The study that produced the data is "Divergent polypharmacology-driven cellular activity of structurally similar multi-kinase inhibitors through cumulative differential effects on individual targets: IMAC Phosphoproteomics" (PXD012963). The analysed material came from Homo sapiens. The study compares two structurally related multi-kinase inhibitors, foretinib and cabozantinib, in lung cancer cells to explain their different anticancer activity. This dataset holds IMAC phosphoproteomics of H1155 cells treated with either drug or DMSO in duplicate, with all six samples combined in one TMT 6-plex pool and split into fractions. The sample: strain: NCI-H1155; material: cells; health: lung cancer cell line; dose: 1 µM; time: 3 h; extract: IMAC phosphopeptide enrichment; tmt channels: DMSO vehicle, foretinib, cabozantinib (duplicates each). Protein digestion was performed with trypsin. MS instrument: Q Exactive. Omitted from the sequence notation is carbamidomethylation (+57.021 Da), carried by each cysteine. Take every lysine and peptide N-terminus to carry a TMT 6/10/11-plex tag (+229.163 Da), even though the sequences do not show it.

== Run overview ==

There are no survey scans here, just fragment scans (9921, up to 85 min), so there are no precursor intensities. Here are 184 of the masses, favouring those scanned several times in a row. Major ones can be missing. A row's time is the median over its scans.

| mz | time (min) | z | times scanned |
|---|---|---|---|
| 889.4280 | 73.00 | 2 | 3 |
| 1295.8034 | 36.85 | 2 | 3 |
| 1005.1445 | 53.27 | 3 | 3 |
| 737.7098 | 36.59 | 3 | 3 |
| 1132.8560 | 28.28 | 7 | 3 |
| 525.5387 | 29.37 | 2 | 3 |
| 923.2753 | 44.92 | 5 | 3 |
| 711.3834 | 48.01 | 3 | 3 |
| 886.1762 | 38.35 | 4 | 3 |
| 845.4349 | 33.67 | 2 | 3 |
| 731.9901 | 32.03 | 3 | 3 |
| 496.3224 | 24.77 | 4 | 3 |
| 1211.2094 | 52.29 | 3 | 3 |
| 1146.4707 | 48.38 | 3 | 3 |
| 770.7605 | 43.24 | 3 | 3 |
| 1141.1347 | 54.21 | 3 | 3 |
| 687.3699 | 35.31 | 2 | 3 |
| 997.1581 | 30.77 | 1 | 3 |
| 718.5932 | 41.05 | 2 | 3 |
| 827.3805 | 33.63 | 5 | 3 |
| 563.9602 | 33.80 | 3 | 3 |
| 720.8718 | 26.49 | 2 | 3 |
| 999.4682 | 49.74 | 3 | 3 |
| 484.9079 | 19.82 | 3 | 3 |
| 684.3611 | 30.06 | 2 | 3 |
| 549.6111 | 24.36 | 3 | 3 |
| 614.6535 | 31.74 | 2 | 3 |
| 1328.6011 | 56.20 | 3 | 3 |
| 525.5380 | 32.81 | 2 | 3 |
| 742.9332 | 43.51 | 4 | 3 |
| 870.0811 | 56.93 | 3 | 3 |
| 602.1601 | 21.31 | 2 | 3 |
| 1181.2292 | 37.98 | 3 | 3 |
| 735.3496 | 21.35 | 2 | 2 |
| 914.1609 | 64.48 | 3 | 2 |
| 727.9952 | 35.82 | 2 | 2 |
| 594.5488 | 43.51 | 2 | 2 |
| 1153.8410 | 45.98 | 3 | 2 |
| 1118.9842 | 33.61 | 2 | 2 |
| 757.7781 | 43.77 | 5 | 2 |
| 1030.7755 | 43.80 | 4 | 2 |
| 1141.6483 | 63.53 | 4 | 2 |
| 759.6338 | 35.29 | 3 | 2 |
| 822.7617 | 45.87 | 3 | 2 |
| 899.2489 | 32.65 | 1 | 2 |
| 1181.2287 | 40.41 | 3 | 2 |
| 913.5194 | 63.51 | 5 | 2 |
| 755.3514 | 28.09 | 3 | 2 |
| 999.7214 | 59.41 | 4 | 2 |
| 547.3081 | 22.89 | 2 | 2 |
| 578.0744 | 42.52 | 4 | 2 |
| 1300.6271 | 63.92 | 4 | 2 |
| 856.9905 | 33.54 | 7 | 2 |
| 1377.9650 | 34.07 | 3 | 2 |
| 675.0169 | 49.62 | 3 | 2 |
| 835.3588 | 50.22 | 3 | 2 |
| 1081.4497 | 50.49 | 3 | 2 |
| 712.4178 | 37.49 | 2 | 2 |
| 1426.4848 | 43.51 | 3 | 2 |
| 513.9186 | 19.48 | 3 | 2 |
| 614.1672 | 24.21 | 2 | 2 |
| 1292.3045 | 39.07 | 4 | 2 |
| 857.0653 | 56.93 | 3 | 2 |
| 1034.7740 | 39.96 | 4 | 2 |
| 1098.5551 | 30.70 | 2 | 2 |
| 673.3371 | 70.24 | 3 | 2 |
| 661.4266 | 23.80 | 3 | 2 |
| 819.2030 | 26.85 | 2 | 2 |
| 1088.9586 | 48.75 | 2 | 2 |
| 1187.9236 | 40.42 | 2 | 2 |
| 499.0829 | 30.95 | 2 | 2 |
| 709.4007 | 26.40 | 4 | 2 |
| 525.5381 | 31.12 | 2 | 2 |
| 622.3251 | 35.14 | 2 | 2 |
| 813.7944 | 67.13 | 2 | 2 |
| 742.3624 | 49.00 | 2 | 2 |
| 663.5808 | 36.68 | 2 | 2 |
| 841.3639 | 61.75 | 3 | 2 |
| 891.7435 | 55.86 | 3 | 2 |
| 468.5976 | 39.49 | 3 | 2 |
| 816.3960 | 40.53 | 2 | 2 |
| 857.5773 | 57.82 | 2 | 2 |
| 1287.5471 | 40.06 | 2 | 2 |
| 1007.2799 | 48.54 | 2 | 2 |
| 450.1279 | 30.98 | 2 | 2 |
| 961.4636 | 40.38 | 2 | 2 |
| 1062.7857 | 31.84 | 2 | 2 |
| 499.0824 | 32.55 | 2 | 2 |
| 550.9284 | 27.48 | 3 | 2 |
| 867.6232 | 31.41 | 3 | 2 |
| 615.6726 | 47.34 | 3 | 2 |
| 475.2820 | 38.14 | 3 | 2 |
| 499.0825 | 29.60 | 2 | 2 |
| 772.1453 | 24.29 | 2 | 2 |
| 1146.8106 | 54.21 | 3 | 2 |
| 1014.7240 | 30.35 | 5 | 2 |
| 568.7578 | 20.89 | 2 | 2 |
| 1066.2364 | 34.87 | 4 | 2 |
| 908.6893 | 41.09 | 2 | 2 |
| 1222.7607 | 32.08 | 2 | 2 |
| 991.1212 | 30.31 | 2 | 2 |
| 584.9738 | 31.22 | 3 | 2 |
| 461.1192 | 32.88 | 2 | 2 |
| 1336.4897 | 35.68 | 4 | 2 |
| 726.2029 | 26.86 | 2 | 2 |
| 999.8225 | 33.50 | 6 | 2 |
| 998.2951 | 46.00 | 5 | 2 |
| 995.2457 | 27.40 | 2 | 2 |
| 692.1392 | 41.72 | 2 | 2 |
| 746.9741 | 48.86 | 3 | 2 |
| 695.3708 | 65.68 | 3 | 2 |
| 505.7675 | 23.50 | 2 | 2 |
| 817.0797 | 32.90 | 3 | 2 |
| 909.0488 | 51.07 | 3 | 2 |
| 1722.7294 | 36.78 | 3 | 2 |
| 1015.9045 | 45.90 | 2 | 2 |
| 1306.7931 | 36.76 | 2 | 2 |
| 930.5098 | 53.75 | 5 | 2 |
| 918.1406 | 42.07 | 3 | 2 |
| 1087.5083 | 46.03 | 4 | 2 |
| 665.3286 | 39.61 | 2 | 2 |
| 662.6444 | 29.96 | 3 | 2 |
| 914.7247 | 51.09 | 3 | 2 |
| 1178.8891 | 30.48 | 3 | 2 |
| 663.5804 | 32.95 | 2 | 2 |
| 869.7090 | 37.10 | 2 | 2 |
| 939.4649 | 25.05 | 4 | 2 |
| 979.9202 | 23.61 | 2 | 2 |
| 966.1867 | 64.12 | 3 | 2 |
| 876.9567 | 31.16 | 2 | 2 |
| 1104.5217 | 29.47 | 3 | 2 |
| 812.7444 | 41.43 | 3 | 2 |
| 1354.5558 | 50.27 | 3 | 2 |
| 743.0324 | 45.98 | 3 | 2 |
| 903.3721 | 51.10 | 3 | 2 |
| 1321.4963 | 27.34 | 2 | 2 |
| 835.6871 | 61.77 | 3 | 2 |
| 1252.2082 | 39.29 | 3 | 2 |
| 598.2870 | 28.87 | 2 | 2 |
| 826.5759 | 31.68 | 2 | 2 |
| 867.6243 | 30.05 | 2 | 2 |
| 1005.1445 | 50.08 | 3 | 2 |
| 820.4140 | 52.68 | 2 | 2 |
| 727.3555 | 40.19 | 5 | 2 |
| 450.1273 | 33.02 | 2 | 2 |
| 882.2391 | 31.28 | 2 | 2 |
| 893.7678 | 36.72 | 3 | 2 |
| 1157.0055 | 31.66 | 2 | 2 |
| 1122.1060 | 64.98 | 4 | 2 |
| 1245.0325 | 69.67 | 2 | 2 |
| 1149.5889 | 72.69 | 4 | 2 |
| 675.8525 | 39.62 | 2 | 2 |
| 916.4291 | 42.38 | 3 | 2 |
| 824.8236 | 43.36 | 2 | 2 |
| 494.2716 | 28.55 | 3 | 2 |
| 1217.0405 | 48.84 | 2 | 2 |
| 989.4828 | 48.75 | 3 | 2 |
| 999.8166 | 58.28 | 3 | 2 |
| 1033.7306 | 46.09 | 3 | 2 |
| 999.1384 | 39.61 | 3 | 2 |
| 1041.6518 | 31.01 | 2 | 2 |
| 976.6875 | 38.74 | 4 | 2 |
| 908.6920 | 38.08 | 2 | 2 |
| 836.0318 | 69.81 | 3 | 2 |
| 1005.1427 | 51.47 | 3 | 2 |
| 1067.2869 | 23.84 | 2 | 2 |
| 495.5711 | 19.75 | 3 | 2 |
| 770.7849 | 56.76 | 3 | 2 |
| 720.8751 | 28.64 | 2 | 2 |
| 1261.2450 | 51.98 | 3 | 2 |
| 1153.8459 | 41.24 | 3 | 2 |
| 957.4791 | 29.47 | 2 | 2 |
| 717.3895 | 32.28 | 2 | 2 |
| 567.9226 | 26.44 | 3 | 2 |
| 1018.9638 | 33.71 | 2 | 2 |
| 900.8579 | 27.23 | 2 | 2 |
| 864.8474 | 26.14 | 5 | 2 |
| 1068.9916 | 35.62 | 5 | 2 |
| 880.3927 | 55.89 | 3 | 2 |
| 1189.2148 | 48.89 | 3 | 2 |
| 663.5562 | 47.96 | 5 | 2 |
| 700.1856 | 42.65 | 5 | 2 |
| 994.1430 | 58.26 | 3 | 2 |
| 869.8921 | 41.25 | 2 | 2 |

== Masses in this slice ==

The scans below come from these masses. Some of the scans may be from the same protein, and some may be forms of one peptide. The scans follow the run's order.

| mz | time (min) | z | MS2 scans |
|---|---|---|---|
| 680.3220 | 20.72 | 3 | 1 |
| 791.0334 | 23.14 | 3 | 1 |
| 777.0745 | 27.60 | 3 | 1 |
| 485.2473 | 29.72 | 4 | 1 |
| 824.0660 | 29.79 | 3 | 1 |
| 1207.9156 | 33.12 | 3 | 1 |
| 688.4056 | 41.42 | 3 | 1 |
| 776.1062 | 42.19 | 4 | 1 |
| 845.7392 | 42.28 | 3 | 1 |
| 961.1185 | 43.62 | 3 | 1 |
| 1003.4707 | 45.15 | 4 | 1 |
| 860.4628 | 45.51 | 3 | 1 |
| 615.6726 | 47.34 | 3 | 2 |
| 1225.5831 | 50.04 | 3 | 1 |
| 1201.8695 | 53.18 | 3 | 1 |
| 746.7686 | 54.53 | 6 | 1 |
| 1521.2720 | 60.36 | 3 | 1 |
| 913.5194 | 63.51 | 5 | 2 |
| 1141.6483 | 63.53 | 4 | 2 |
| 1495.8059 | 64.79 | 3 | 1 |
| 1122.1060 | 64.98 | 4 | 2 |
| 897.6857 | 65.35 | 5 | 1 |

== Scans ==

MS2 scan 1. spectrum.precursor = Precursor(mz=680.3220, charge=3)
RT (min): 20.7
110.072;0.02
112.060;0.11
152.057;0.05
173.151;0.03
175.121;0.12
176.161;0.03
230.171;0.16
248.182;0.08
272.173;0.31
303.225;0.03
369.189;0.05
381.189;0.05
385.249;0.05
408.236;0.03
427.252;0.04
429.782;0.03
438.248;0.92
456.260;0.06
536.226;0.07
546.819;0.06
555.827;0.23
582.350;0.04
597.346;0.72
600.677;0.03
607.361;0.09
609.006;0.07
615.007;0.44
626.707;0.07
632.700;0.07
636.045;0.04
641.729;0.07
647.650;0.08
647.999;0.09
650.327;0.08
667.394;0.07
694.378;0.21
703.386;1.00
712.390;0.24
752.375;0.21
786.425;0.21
Explained peaks:
- 175.121: y1
- 272.173: y2
- 536.226: y4
- 429.782: b3^2
- 555.827: b5^2
- 752.375: b8^2
- 438.248: y4-H3PO4
- 650.327: y6-H3PO4
- 546.819: b5-H2O^2
- 597.346: b6-H3PO4^2
- 703.386: b8-H3PO4^2
- 110.072: immonium H
- 230.171: tag ion
Interpretation: KDRHDT(ph)PDPS(ph)PR
Conf.: 0.99
Close rivals: none
Protein: BUD13 homolog (BUD13, Q9BRD0)

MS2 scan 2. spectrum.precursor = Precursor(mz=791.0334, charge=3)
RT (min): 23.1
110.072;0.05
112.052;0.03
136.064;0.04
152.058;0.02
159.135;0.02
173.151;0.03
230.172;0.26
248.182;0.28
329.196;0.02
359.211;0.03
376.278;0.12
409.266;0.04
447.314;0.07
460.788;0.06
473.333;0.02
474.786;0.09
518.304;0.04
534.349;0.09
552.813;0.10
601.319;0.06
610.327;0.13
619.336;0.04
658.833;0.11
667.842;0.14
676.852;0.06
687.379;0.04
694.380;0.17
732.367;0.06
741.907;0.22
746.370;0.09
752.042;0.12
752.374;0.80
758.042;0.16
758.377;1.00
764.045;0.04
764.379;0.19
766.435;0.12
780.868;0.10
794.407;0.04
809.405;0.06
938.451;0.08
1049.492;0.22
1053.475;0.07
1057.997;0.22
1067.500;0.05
Explained peaks:
- 376.278: y1
- 447.314: y2
- 534.349: y3
- 694.380: y4
- 809.405: y5
- 938.451: y6
- 1053.475: y7
- 359.211: b1
- 409.266: b3^2
- 474.786: b4^2
- 518.304: b5^2
- 552.813: b6-H3PO4^2
- 610.327: b7-H3PO4^2
- 667.842: b8-H3PO4^2
- 732.367: b9-H3PO4^2
- 758.042: parent-H3PO4^3
- 230.172: tag ion
- 758.377: parent-H3PO4^3 13C
Interpretation: EKTMSS(ph)DDEDCSAK picked at isotope +1
Conf.: 0.85
Close rivals: EKTMS(ph)SDDEDCSAK picked at isotope +1, probability 0.10
The doubt is over which residue is modified.
Protein: Integrator complex subunit 10 (INTS10, Q9NVR2)

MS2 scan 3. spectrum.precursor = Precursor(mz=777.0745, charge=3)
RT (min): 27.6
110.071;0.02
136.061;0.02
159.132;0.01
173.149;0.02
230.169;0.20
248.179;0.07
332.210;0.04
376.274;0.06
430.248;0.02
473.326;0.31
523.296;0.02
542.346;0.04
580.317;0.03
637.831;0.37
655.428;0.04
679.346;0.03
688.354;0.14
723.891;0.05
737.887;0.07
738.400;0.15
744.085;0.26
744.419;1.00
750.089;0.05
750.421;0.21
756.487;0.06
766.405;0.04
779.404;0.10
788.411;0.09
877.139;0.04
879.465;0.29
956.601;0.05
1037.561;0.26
Explained peaks:
- 376.274: y1
- 473.326: y2
- 430.248: b2
- 523.296: b5^2
- 580.317: b6^2
- 637.831: b7^2
- 688.354: b8^2
- 737.887: b9^2
- 788.411: b10^2
- 542.346: y3-H3PO4
- 655.428: y4-H3PO4
- 679.346: b8-H2O^2
- 779.404: b10-H2O^2
- 879.465: b12-H3PO4^2
- 744.085: parent-H3PO4^3
- 230.169: tag ion
- 744.419: parent-H3PO4^3 13C
Interpretation: AEEKENDTVTIS(ph)PK picked at isotope +1
Conf.: 0.98
Close rivals: none
Protein: Transcription factor 20 (TCF20, Q9UGU0)

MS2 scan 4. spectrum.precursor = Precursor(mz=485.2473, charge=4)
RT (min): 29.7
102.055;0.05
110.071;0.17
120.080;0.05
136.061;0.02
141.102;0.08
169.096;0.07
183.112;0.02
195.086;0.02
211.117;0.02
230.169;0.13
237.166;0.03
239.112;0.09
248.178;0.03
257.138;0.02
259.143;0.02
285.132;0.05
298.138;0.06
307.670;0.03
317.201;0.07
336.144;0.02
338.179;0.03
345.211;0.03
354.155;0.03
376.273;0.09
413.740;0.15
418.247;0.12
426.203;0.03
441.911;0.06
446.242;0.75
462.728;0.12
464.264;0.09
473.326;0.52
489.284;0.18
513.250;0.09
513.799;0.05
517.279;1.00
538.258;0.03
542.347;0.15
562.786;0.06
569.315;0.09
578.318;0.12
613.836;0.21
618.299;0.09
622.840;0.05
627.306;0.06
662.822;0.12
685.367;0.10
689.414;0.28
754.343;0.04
Explained peaks:
- 376.273: y1
- 473.326: y2
- 237.166: y2^2
- 462.728: y5^2
- 513.250: y6^2
- 562.786: y7^2
- 627.306: y8^2
- 662.822: y9^2
- 317.201: b1
- 446.242: b2
- 517.279: b3
- 685.367: b5
- 542.347: y3-H3PO4
- 689.414: y4-H3PO4
- 345.211: y4-H3PO4^2
- 413.740: y5-H3PO4^2
- 464.264: y6-H3PO4^2
- 513.799: y7-H3PO4^2
- 578.318: y8-H3PO4^2
- 618.299: y8-H2O^2
- 613.836: y9-H3PO4^2
- 418.247: a2
- 489.284: a3
- 141.102: int. AP-CO
- 169.096: int. AP
- 211.117: int. TH-CO
- 239.112: int. TH
- 257.138: int. HF-CO
- 285.132: int. HF
- 298.138: int. EAP
- 338.179: int. VTH
- 102.055: immonium E
- 110.071: immonium H
- 120.080: immonium F
- 230.169: tag ion
Interpretation: SEAPAEVTHFS(ph)PK
Conf.: 0.99
Close rivals: none
Protein: Tetratricopeptide repeat protein 33 (TTC33, Q6PID6)

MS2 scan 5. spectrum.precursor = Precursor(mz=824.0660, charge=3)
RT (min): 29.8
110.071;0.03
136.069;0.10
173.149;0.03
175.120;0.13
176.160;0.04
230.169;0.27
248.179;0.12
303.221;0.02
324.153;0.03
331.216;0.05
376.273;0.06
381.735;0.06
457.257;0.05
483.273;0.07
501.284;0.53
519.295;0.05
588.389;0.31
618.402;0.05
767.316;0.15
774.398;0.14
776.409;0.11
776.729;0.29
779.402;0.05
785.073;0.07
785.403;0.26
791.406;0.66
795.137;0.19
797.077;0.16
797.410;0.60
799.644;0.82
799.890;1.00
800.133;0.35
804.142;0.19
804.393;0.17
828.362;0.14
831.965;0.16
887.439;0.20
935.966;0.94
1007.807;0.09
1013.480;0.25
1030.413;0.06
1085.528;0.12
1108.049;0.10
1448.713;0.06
Explained peaks:
- 175.120: y1
- 381.735: y4^2
- 1448.713: y10
- 774.398: y11^2
- 887.439: y13^2
- 935.966: y14^2
- 331.216: b1
- 501.284: b3-H3PO4
- 303.221: a1
- 324.153: int. PPE
- 230.169: tag ion
Interpretation: TTS(ph)PPEVSGYSYEKTER picked at isotope +1
Conf.: 0.80
Close rivals: TT(ph)SPPEVSGYSYEKTER picked at isotope +1, probability 0.05
The doubt is over which residue is modified.
Protein: Microtubule-associated protein 1B (MAP1B, P46821)

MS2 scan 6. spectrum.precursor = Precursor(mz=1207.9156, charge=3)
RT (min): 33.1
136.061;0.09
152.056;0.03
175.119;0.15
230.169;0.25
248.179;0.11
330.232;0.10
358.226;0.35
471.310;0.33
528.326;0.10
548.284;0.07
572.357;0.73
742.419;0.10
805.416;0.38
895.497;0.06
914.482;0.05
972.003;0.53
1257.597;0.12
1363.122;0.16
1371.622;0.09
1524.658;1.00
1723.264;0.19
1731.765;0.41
Explained peaks:
- 175.119: y1
- 548.284: y4
- 805.416: y7
- 1363.122: y23^2
- 1524.658: y26^2
- 358.226: b1
- 471.310: b2
- 572.357: b3
- 895.497: b6
- 742.419: b10^2
- 914.482: b13^2
- 972.003: b14^2
- 1257.597: b19^2
- 330.232: a1
- 230.169: tag ion
Interpretation: QLTPPEGSSKSEQDQAENEGEDSAVLMER picked at isotope +2
Conf.: 0.80
Close rivals: QLTPPEGSSKSEQDQAEN(deam)EGEDSAVLMER picked at isotope +1, probability 0.05
A deamidated peptide is hard to tell from a heavier isotope of the unmodified one.
Protein: Eukaryotic translation initiation factor 3 subunit C-like protein (EIF3CL, B5ME19) (or a close relative)

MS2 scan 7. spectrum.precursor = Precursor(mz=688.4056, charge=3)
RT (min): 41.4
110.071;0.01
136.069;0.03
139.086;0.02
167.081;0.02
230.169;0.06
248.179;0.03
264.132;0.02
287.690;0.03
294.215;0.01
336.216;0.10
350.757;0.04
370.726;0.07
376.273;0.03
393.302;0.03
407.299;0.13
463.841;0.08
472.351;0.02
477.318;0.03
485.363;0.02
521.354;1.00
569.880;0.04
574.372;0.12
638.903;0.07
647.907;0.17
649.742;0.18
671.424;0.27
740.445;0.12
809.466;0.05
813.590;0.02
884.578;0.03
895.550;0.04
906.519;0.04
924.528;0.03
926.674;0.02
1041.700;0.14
Explained peaks:
- 376.273: y1
- 477.318: y2
- 574.372: y3
- 287.690: y3^2
- 671.424: y4
- 336.216: y4^2
- 294.215: b1^2
- 350.757: b2^2
- 813.590: b3
- 407.299: b3^2
- 926.674: b4
- 463.841: b4^2
- 1041.700: b5
- 521.354: b5^2
- 569.880: b6^2
- 740.445: y5-H3PO4
- 370.726: y5-H3PO4^2
- 924.528: y7-H3PO4
- 647.907: b8-H3PO4^2
- 230.169: tag ion
Interpretation: KLLLDPSS(ph)PPTK
Conf.: 0.98
Close rivals: none
Protein: Ragulator complex protein LAMTOR1 (LAMTOR1, Q6IAA8)

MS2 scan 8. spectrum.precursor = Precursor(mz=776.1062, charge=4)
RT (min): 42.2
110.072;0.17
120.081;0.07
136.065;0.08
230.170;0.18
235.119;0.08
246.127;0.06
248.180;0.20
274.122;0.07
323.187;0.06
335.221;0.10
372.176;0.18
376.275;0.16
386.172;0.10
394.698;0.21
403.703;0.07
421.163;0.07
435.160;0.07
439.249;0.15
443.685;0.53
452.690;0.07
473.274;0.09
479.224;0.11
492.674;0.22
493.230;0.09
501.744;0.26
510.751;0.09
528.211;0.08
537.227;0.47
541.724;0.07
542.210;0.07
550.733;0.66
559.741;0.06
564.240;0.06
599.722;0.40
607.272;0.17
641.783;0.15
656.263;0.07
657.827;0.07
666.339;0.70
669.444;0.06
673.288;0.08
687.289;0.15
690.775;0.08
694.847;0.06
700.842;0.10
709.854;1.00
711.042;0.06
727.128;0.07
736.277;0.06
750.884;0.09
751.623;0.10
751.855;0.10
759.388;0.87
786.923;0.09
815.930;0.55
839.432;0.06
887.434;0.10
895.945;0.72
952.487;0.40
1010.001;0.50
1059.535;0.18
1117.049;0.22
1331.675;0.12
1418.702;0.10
Explained peaks:
- 376.275: y1
- 335.221: y3^2
- 473.274: y5^2
- 1331.675: y8
- 666.339: y8^2
- 1418.702: y9
- 709.854: y9^2
- 759.388: y10^2
- 815.930: y11^2
- 895.945: y12^2
- 952.487: y13^2
- 1010.001: y14^2
- 1059.535: y15^2
- 1117.049: y16^2
- 435.160: b5^2
- 492.674: b6^2
- 542.210: b7^2
- 599.722: b8^2
- 656.263: b9^2
- 736.277: b10^2
- 657.827: y8-NH3^2
- 700.842: y9-H2O^2
- 887.434: y12-NH3^2
- 537.227: b3-H3PO4
- 386.172: b5-H3PO4^2
- 443.685: b6-H3PO4^2
- 550.733: b8-H3PO4^2
- 607.272: b9-H3PO4^2
- 687.289: b10-H3PO4^2
- 235.119: int. PH
- 246.127: int. LC-CO
- 274.122: int. LC
- 564.240: int. PHDVD
- 110.072: immonium H
- 120.081: immonium F
- 230.170: tag ion
Interpretation: S(ph)AS(ph)PHDVDLCLVSPCEFEHRK
Conf.: 0.99
Close rivals: none
Protein: Microtubule-associated protein 1S (MAP1S, Q66K74)

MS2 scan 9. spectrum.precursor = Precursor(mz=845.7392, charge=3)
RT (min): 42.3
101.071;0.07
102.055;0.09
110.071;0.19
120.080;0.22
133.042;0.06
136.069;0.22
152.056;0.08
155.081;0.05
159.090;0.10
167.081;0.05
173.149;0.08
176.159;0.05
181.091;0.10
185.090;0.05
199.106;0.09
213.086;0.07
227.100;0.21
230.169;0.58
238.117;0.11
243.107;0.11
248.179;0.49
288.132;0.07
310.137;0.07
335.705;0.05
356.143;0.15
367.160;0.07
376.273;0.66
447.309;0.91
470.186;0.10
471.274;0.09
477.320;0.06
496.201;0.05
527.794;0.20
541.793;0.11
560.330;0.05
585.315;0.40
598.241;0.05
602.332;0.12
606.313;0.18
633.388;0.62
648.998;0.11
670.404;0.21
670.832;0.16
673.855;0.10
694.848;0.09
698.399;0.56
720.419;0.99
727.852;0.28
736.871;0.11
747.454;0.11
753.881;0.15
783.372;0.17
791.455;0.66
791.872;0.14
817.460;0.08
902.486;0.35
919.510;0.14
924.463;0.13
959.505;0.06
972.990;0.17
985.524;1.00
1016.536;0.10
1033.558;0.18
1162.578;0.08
Explained peaks:
- 376.273: y1
- 447.309: y2
- 633.388: y3
- 720.419: y4
- 791.455: y5
- 919.510: y6
- 1033.558: y7
- 694.848: y10^2
- 902.486: y6-NH3
- 1016.536: y7-NH3
- 471.274: b3-CH4SO
- 585.315: b4-CH4SO
- 698.399: b5-CH4SO
- 356.143: int. PEE
- 470.186: int. PEEN
- 598.241: int. PEENQ
- 101.071: immonium Q
- 102.055: immonium E
- 120.080: immonium F
- 159.090: immonium W
- 230.169: tag ion
Interpretation: M(ox)ASNIFGT(ph)PEENQASWAK
Conf.: 0.70
Close rivals: M(ox)AS(ph)NIFGTPEENQASWAK, probability 0.20
The doubt is over which residue is modified.
Protein: Jupiter microtubule associated homolog 1 (JPT1, Q9UK76)

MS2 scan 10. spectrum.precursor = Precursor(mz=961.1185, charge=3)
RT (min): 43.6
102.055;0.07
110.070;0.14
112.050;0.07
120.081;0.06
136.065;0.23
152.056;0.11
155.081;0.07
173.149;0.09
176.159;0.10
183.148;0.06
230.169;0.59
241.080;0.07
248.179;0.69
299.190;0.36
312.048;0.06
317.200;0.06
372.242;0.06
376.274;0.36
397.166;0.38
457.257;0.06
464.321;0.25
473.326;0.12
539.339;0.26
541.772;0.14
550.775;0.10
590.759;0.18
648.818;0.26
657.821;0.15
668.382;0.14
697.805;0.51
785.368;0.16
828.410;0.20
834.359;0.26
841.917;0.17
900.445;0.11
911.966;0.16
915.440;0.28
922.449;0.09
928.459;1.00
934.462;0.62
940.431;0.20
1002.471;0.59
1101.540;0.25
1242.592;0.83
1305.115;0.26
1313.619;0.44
Explained peaks:
- 376.274: y1
- 539.339: y2
- 668.382: y3
- 828.410: y4
- 915.440: y5
- 1002.471: y6
- 1101.540: y7
- 397.166: b1
- 590.759: b8^2
- 697.805: b10^2
- 834.359: b12^2
- 940.431: b14^2
- 541.772: b8-H3PO4^2
- 648.818: b10-H3PO4^2
- 785.368: b12-H3PO4^2
- 841.917: b13-H3PO4^2
- 928.459: parent-H3PO4^3
- 102.055: immonium E
- 230.169: tag ion
Interpretation: S(ph)PSEARQDVDLCLVSSCEYK
Conf.: 0.95
Close rivals: none
Protein: Microtubule-associated protein 1B (MAP1B, P46821)

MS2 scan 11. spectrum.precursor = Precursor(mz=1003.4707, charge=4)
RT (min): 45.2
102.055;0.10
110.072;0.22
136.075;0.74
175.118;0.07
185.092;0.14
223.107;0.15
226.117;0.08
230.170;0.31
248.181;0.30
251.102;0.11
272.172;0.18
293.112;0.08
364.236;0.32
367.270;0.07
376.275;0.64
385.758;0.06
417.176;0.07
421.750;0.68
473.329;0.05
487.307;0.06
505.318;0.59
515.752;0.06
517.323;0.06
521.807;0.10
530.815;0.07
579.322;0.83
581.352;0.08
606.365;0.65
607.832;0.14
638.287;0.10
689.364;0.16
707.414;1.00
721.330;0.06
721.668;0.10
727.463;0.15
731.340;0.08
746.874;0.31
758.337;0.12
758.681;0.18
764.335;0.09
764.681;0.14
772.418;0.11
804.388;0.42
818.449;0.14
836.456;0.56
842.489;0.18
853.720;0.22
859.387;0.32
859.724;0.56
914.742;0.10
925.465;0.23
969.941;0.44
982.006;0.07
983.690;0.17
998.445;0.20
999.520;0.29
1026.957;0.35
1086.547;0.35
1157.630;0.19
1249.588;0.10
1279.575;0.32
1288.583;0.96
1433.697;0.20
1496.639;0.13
Explained peaks:
- 376.275: y1
- 505.318: y2
- 606.365: y3
- 707.414: y4
- 836.456: y5
- 999.520: y6
- 1086.547: y7
- 1433.697: y10
- 727.463: b4
- 364.236: b4^2
- 842.489: b5
- 421.750: b5^2
- 521.807: b7^2
- 1157.630: b8
- 579.322: b8^2
- 607.832: b9^2
- 689.364: b10^2
- 746.874: b11^2
- 804.388: b12^2
- 969.941: b15^2
- 998.445: b16^2
- 1026.957: b17^2
- 764.335: b19^3
- 1288.583: b22^2
- 859.387: b22^3
- 487.307: y2-H2O
- 818.449: y5-H2O
- 1279.575: b22-H2O^2
- 185.092: int. PS
- 223.107: int. SY-CO
- 251.102: int. SY
- 293.112: int. YE
- 102.055: immonium E
- 110.072: immonium H
- 136.075: immonium Y
- 230.170: tag ion
- 859.724: b22^3 13C
Interpretation: RLLDDISN(deam)GYDDSEDGGHTLGDPSYSYETTEK picked at isotope +2
Conf.: 0.90
Close rivals: none
Protein: Microtubule-associated protein 1B (MAP1B, P46821)

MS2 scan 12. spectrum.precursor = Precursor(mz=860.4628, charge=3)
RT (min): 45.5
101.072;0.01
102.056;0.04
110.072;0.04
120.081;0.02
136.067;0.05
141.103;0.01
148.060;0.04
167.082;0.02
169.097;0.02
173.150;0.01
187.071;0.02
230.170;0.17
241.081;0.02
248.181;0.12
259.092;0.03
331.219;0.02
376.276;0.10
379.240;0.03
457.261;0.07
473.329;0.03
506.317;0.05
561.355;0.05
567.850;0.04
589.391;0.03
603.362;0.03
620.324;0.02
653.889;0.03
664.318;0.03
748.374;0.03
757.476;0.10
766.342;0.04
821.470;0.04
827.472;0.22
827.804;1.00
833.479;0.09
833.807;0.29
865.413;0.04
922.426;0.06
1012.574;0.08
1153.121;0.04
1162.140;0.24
Explained peaks:
- 376.276: y1
- 561.355: y3
- 567.850: y6^2
- 603.362: y7^2
- 653.889: y8^2
- 1012.574: y15^2
- 331.219: b1
- 457.261: b3-H3PO4
- 620.324: b4-H3PO4
- 827.472: parent-H3PO4^3
- 101.072: immonium Q
- 102.056: immonium E
- 230.170: tag ion
- 827.804: parent-H3PO4^3 13C
Interpretation: TGS(ph)YGALAEITASKEGQK picked at isotope +1
Conf.: 0.98
Close rivals: none
Protein: Protein phosphatase 1 regulatory subunit 12A (PPP1R12A, O14974)

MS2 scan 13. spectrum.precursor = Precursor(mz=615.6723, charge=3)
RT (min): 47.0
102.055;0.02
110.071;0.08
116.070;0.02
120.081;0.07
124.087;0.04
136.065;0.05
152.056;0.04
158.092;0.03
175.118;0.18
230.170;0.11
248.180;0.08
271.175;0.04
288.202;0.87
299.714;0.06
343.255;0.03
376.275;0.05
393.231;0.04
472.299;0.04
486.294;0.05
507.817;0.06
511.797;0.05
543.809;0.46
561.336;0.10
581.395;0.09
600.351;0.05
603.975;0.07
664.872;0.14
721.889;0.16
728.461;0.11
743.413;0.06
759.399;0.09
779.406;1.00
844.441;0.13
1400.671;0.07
Explained peaks:
- 175.118: y1
- 288.202: y2
- 759.399: y6
- 343.255: b1
- 299.714: b3^2
- 486.294: b6^2
- 543.809: b7^2
- 600.351: b8^2
- 664.872: b9^2
- 721.889: b10^2
- 779.406: b11^2
- 158.092: y1-NH3
- 271.175: y2-NH3
- 581.395: b3-NH3
- 728.461: b4-NH3
- 102.055: immonium E
- 120.081: immonium F
- 230.170: tag ion
Interpretation: LVRFPEDLENDIR
Conf.: 0.99
Close rivals: none
Protein: Histone acetyltransferase type B catalytic subunit (HAT1, O14929)

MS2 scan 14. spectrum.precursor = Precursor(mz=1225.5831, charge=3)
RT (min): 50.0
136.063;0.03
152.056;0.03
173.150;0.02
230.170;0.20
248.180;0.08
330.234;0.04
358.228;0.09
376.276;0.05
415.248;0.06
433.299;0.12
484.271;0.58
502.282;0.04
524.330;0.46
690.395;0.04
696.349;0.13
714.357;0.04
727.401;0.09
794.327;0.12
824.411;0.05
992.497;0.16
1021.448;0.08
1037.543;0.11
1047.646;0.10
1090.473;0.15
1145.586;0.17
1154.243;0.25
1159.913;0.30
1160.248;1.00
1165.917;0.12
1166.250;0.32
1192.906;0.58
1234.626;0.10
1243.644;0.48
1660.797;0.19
Explained peaks:
- 376.276: y1
- 433.299: y2
- 690.395: y4
- 1047.646: y5
- 524.330: y5^2
- 727.401: y8^2
- 1037.543: y14^2
- 1145.586: y16^2
- 1243.644: y18^2
- 358.228: b1
- 415.248: b2
- 794.327: b5
- 1021.448: b7
- 1234.626: y18-H2O^2
- 484.271: b3-H3PO4
- 696.349: b5-H3PO4
- 824.411: b6-H3PO4
- 1090.473: b8-H3PO4
- 330.234: a1
- 230.170: tag ion
Interpretation: QGS(ph)PDQVS(ph)PVSEMTSTSLYQDKQEGK picked at isotope +1
Conf.: 0.98
Close rivals: none
Protein: Microtubule-associated protein 1B (MAP1B, P46821)

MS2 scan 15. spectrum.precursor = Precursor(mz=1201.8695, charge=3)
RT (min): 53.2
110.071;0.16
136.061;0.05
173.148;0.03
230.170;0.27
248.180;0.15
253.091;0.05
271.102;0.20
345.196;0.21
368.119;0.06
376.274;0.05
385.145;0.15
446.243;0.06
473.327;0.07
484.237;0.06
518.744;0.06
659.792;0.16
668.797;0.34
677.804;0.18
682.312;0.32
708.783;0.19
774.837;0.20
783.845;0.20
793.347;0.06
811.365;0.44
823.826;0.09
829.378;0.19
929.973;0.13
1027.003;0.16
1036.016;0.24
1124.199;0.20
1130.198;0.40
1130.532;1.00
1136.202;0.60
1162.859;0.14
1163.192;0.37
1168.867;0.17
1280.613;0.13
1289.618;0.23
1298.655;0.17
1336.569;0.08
Explained peaks:
- 271.102: y2
- 385.145: y3
- 682.312: y6
- 829.378: y7
- 345.196: b1
- 446.243: b2
- 811.365: b5
- 484.237: b6^2
- 253.091: y2-H2O
- 368.119: y3-NH3
- 793.347: b5-H2O
- 518.744: b7-H3PO4^2
- 823.826: b13-H3PO4^2
- 1168.867: parent-H3PO4^3
- 110.071: immonium H
- 230.170: tag ion
Interpretation: DTYSDRS(ph)GSSS(ph)PDSEITELKFPSINHD picked at isotope +1
Conf.: 0.25
Close rivals: DTYSDRSGSSS(ph)PDS(ph)EITELKFPSINHD picked at isotope +1, probability 0.10; DTYSDRS(ph)GSSSPDS(ph)EITELKFPSINHD picked at isotope +1, probability 0.10; DTYSDRSGS(ph)SS(ph)PDSEITELKFPSINHD picked at isotope +1, probability 0.05; other, probability 0.50
The doubt is over which residue is modified.
Protein: CTP synthase 1 (CTPS1, P17812), if the peptide is right

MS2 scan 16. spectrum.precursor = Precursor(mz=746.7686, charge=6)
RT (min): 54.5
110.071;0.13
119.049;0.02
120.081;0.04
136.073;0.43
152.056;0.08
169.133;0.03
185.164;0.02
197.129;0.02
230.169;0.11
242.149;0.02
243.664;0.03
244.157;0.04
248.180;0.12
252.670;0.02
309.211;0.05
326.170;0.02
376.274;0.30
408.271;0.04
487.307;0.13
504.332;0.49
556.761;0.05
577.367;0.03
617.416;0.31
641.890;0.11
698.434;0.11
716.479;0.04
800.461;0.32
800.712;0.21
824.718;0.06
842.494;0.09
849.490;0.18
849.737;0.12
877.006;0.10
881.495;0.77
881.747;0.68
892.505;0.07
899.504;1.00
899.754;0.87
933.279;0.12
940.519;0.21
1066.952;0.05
Explained peaks:
- 376.274: y1
- 504.332: y2
- 252.670: y2^2
- 617.416: y3
- 309.211: y3^2
- 716.479: y4
- 408.271: b3^2
- 577.367: b6^2
- 641.890: b7^2
- 698.434: b8^2
- 877.006: b11^2
- 487.307: y2-NH3
- 244.157: y2-NH3^2
- 326.170: int. EPV
- 136.073: immonium Y
- 230.169: tag ion
Interpretation: DIKPQLELIEDEEKLKETEPVEAYVIQK picked at isotope +3
Conf.: 0.90
Close rivals: none
Protein: Microtubule-associated protein 1B (MAP1B, P46821)

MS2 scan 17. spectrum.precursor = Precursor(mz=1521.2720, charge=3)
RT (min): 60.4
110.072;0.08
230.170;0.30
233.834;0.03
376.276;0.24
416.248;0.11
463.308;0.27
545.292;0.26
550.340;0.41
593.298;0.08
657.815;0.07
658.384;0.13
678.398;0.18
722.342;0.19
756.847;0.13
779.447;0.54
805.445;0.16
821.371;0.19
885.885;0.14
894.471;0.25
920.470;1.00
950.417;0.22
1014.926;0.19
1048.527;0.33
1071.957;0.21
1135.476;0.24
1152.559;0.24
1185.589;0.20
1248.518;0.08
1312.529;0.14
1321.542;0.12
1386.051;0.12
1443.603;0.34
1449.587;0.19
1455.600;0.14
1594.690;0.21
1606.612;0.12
Explained peaks:
- 376.276: y1
- 463.308: y2
- 550.340: y3
- 678.398: y4
- 779.447: y5
- 894.471: y6
- 1152.559: y8
- 416.248: b1
- 545.292: b2
- 805.445: b4
- 920.470: b5
- 1048.527: b6
- 1185.589: b7
- 593.298: b7^2
- 657.815: b8^2
- 722.342: b9^2
- 1594.690: y12-H3PO4
- 756.847: b10-H3PO4^2
- 821.371: b11-H3PO4^2
- 950.417: b13-H3PO4^2
- 1071.957: b15-H3PO4^2
- 110.072: immonium H
- 230.170: tag ion
Interpretation: WELFDQHEES(ph)EEEENQNQEEES(ph)EDEEDTQSSK picked at isotope +1
Conf.: 0.80
Close rivals: WELFDQHEES(ph)EEEENQN(deam)QEEES(ph)EDEEDTQSSK, probability 0.10
A deamidated peptide is hard to tell from a heavier isotope of the unmodified one.
Protein: U2 snRNP-associated SURP motif-containing protein (U2SURP, O15042)

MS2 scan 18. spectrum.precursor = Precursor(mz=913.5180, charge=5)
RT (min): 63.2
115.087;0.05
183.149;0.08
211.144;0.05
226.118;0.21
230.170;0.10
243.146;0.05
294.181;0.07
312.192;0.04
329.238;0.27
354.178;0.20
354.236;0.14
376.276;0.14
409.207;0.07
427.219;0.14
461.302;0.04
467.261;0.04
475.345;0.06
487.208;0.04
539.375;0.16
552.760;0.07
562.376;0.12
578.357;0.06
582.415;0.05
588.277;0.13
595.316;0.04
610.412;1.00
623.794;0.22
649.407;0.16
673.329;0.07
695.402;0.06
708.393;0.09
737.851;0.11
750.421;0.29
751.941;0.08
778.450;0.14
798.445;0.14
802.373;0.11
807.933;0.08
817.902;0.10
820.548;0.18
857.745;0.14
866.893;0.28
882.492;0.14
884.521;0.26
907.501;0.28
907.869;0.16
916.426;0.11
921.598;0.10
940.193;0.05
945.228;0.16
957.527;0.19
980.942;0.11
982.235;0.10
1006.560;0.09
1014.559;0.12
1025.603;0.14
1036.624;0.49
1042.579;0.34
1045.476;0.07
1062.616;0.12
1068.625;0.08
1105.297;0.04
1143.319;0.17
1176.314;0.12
Explained peaks:
- 798.445: y8
- 750.421: y12^2
- 807.933: y13^2
- 957.527: y16^2
- 1042.579: y18^2
- 884.521: y21^3
- 940.193: y22^3
- 329.238: b1
- 539.375: b3
- 610.412: b4
- 820.548: b6
- 921.598: b7
- 1036.624: b8
- 582.415: a4
- 294.181: int. PIT-H2O
- 312.192: int. PIT
- 354.178: int. PQQ
- 427.219: int. PITD
- 467.261: int. PQQL
- 595.316: int. PQQLQ
- 230.170: tag ion
Interpretation: VPLAPITDPQQLQLS(ph)PLKGLSLVDKENTPPALSGTR picked at isotope +2
Conf.: 0.85
Close rivals: other, probability 0.15
Protein: Ribonucleoside-diphosphate reductase subunit M2 (RRM2, P31350)

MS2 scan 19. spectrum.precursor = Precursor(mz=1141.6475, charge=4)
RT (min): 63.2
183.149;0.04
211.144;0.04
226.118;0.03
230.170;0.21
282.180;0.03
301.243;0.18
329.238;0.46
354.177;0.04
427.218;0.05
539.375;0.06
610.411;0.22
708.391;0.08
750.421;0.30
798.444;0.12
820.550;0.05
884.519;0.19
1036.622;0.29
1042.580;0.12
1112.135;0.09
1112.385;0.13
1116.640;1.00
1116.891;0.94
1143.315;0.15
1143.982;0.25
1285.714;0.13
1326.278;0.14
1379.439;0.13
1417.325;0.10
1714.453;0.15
Explained peaks:
- 798.444: y8
- 750.421: y12^2
- 1042.580: y18^2
- 1326.278: y21^2
- 884.519: y21^3
- 1285.714: y31^3
- 1379.439: y34^3
- 329.238: b1
- 539.375: b3
- 610.411: b4
- 820.550: b6
- 1036.622: b8
- 1417.325: y23-H3PO4^2
- 301.243: a1
- 183.149: int. PL-CO
- 211.144: int. PL
- 226.118: int. PQ
- 282.180: int. PLA
- 354.177: int. PQQ
- 427.218: int. PITD
- 230.170: tag ion
Interpretation: VPLAPITDPQQLQLS(ph)PLKGLSLVDKENTPPALSGTR picked at isotope +2
Conf.: 0.80
Close rivals: other, probability 0.20
Protein: Ribonucleoside-diphosphate reductase subunit M2 (RRM2, P31350), if the peptide is right

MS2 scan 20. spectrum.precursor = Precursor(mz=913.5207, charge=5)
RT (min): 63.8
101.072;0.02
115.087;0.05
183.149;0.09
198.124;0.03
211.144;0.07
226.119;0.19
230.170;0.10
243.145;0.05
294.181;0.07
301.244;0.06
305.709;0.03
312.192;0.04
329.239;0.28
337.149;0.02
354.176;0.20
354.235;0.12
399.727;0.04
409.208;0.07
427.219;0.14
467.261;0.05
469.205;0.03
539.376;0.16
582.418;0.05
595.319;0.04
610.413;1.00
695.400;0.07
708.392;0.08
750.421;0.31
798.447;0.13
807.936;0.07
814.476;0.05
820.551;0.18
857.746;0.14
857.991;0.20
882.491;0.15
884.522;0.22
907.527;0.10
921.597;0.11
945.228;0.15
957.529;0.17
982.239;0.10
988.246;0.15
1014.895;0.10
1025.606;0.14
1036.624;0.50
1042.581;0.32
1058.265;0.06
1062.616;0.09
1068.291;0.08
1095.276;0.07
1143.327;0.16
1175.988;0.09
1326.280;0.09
Explained peaks:
- 798.447: y8
- 399.727: y8^2
- 750.421: y12^2
- 807.936: y13^2
- 957.529: y16^2
- 1042.581: y18^2
- 814.476: y19^3
- 1326.280: y21^2
- 884.522: y21^3
- 1058.265: y25^3
- 1175.988: y28^3
- 329.239: b1
- 539.376: b3
- 610.413: b4
- 820.551: b6
- 921.597: b7
- 1036.624: b8
- 301.244: a1
- 582.418: a4
- 183.149: int. PL-CO
- 198.124: int. PQ-CO
- 211.144: int. PL
- 226.119: int. PQ
- 294.181: int. PIT-H2O
- 312.192: int. PIT
- 354.176: int. PQQ
- 427.219: int. PITD
- 467.261: int. PQQL
- 469.205: int. DPQQ
- 595.319: int. PQQLQ
- 101.072: immonium Q
- 230.170: tag ion
Interpretation: VPLAPITDPQQLQLS(ph)PLKGLSLVDKENTPPALSGTR picked at isotope +2
Conf.: 0.85
Close rivals: other, probability 0.15
Protein: Ribonucleoside-diphosphate reductase subunit M2 (RRM2, P31350)

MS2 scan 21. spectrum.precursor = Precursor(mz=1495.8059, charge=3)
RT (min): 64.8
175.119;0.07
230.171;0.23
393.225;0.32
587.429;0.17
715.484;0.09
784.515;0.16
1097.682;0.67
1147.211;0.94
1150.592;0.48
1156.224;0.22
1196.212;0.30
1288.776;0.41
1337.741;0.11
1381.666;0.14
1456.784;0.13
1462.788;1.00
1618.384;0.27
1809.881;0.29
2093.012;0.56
Explained peaks:
- 175.119: y1
- 393.225: y3
- 1150.592: y10
- 1381.666: y12
- 1809.881: y16
- 2093.012: y19
- 587.429: b1
- 715.484: b2
- 1196.212: b16^2
- 1337.741: b19^2
- 784.515: b3-H3PO4
- 1097.682: b15-H3PO4^2
- 1147.211: b16-H3PO4^2
- 1288.776: b19-H3PO4^2
- 230.171: tag ion
Interpretation: KQS(ph)LGELIGTLNAAKVPADTEVVCAPPTAYIDFAR picked at isotope +2
Conf.: 0.85
Close rivals: KQSLGELIGT(ph)LNAAKVPADTEVVCAPPTAYIDFAR picked at isotope +2, probability 0.05
The doubt is over which residue is modified.
Protein: Triosephosphate isomerase (TPI1, P60174)

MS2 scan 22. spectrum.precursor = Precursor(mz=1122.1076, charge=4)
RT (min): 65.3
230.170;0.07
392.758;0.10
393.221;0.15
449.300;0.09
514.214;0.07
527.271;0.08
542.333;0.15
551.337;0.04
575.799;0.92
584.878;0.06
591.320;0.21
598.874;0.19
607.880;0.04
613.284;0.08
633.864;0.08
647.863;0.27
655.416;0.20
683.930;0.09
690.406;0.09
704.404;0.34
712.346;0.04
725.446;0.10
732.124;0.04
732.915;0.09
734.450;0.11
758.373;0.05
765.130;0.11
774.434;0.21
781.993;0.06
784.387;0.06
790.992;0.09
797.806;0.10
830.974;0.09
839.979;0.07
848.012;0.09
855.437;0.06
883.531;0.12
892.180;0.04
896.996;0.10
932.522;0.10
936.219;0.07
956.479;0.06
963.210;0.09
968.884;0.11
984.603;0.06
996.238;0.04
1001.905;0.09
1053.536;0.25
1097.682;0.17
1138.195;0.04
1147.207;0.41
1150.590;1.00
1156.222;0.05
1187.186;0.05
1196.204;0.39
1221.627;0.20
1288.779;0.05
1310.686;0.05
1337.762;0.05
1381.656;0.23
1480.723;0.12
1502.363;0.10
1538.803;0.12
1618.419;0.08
Explained peaks:
- 393.221: y3
- 855.437: y7
- 956.479: y8
- 1053.536: y9
- 527.271: y9^2
- 1150.590: y10
- 575.799: y10^2
- 1221.627: y11
- 1381.656: y12
- 1480.723: y13
- 1310.686: y22^2
- 1538.803: y27^2
- 591.320: b6^2
- 647.863: b7^2
- 704.404: b8^2
- 732.915: b9^2
- 839.979: b11^2
- 896.996: b12^2
- 932.522: b13^2
- 1196.204: b16^2
- 797.806: b16^3
- 1337.762: b19^2
- 892.180: b19^3
- 1001.905: b22^3
- 392.758: b3-H3PO4^2
- 449.300: b4-H3PO4^2
- 542.333: b6-H3PO4^2
- 598.874: b7-H3PO4^2
- 655.416: b8-H3PO4^2
- 683.930: b9-H3PO4^2
- 734.450: b10-H3PO4^2
- 774.434: b10-H2O^2
- 790.992: b11-H3PO4^2
- 830.974: b11-H2O^2
- 848.012: b12-H3PO4^2
- 883.531: b13-H3PO4^2
- 1097.682: b15-H3PO4^2
- 1147.207: b16-H3PO4^2
- 1288.779: b19-H3PO4^2
- 1618.419: b25-H3PO4^2
- 514.214: int. PADTE
- 613.284: int. PADTEV
- 230.170: tag ion
Interpretation: KQS(ph)LGELIGTLNAAKVPADTEVVCAPPTAYIDFAR picked at isotope +2
Conf.: 0.99
Close rivals: none
Protein: Triosephosphate isomerase (TPI1, P60174)

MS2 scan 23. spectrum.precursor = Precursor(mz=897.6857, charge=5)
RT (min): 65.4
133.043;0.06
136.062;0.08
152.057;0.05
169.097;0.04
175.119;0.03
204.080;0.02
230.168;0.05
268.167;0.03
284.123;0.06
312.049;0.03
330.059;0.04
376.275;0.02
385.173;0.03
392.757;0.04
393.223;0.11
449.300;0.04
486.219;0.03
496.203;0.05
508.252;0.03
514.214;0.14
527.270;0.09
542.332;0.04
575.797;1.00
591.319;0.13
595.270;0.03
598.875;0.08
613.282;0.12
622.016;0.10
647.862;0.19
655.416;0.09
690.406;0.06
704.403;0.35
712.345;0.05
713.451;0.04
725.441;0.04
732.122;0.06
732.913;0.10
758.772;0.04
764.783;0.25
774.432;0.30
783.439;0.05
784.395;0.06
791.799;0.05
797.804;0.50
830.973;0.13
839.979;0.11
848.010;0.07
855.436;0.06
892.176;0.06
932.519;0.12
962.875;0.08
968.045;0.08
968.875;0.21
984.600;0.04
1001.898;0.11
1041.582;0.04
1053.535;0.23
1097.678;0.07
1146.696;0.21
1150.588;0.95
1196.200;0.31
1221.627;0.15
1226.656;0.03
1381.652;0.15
Explained peaks:
- 175.119: y1
- 393.223: y3
- 508.252: y4
- 784.395: y6
- 855.436: y7
- 1053.535: y9
- 527.270: y9^2
- 1150.588: y10
- 575.797: y10^2
- 1221.627: y11
- 1381.652: y12
- 591.319: b6^2
- 647.862: b7^2
- 704.403: b8^2
- 732.913: b9^2
- 783.439: b10^2
- 839.979: b11^2
- 932.519: b13^2
- 968.045: b14^2
- 764.783: b15^3
- 1196.200: b16^2
- 797.804: b16^3
- 892.176: b19^3
- 968.875: b21^3
- 1001.898: b22^3
- 392.757: b3-H3PO4^2
- 449.300: b4-H3PO4^2
- 542.332: b6-H3PO4^2
- 598.875: b7-H3PO4^2
- 655.416: b8-H3PO4^2
- 774.432: b10-H2O^2
- 830.973: b11-H2O^2
- 848.010: b12-H3PO4^2
- 1097.678: b15-H3PO4^2
- 169.097: int. PA
- 268.167: int. VPA
- 284.123: int. PAD
- 385.173: int. PADT
- 514.214: int. PADTE
- 613.282: int. PADTEV
- 133.043: immonium C(cam)
- 230.168: tag ion
Interpretation: KQS(ph)LGELIGTLNAAKVPADTEVVCAPPTAYIDFAR picked at isotope +1
Conf.: 0.99
Close rivals: none
Protein: Triosephosphate isomerase (TPI1, P60174)

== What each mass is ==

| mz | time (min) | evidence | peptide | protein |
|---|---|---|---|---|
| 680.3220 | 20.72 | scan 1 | KDRHDT(ph)PDPS(ph)PR | BUD13 |
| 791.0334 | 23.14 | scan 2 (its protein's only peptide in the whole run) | EKTMSS(ph)DDEDCSAK picked at isotope +1 (site uncertain) | INTS10 (rests on one peptide) |
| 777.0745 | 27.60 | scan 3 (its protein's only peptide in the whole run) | AEEKENDTVTIS(ph)PK picked at isotope +1 | TCF20 (rests on one peptide) |
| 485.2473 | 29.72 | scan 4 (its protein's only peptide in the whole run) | SEAPAEVTHFS(ph)PK | TTC33 (rests on one peptide) |
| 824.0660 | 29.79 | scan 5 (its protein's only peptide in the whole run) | TTS(ph)PPEVSGYSYEKTER picked at isotope +1 (site uncertain) | MAP1B (rests on one peptide) |
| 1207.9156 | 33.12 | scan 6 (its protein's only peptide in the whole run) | QLTPPEGSSKSEQDQAENEGEDSAVLMER picked at isotope +2 (uncertain) | EIF3CL (or a close relative) (rests on one peptide) |
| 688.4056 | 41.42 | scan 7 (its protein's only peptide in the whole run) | KLLLDPSS(ph)PPTK | LAMTOR1 (rests on one peptide) |
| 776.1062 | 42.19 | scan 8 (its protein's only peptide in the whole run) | S(ph)AS(ph)PHDVDLCLVSPCEFEHRK | MAP1S (rests on one peptide) |
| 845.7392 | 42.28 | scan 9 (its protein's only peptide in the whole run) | M(ox)ASNIFGT(ph)PEENQASWAK (site uncertain) | JPT1 (rests on one peptide) |
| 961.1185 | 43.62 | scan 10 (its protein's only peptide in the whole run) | S(ph)PSEARQDVDLCLVSSCEYK | MAP1B (rests on one peptide) |
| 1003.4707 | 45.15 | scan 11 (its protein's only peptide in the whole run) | RLLDDISN(deam)GYDDSEDGGHTLGDPSYSYETTEK picked at isotope +2 | MAP1B (rests on one peptide) |
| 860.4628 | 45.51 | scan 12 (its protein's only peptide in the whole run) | TGS(ph)YGALAEITASKEGQK picked at isotope +1 | PPP1R12A (rests on one peptide) |
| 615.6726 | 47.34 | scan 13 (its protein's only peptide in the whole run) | LVRFPEDLENDIR | HAT1 (rests on one peptide) |
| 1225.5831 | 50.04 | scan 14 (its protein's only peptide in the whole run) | QGS(ph)PDQVS(ph)PVSEMTSTSLYQDKQEGK picked at isotope +1 | MAP1B (rests on one peptide) |
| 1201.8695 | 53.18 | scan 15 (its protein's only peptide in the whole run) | DTYSDRS(ph)GSSS(ph)PDSEITELKFPSINHD picked at isotope +1 (only a guess) | CTPS1, if the peptide is right (rests on one peptide) |
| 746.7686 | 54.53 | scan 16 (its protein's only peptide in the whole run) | DIKPQLELIEDEEKLKETEPVEAYVIQK picked at isotope +3 | MAP1B (rests on one peptide) |
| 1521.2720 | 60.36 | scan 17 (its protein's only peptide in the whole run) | WELFDQHEES(ph)EEEENQNQEEES(ph)EDEEDTQSSK picked at isotope +1 (uncertain) | U2SURP (rests on one peptide) |
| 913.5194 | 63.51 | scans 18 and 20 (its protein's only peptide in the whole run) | VPLAPITDPQQLQLS(ph)PLKGLSLVDKENTPPALSGTR picked at isotope +2 | RRM2 (rests on one peptide) |
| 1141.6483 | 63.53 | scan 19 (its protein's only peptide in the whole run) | VPLAPITDPQQLQLS(ph)PLKGLSLVDKENTPPALSGTR picked at isotope +2 (uncertain) | RRM2, if the peptide is right (rests on one peptide) |
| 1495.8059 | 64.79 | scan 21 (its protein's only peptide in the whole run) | KQS(ph)LGELIGTLNAAKVPADTEVVCAPPTAYIDFAR picked at isotope +2 (site uncertain) | TPI1 (rests on one peptide) |
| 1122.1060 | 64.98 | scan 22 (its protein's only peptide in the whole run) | KQS(ph)LGELIGTLNAAKVPADTEVVCAPPTAYIDFAR picked at isotope +2 | TPI1 (rests on one peptide) |
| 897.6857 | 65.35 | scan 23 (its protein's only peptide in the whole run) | KQS(ph)LGELIGTLNAAKVPADTEVVCAPPTAYIDFAR picked at isotope +1 | TPI1 (rests on one peptide) |

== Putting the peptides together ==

- Scans 5, 10, 11, 14 and 16: 5 peptides of Microtubule-associated protein 1B (MAP1B, P46821). These scans cover residues 853-880, 1436-1461, 1963-1979, 1982-2013 and 2072-2091 of its 2468 residues.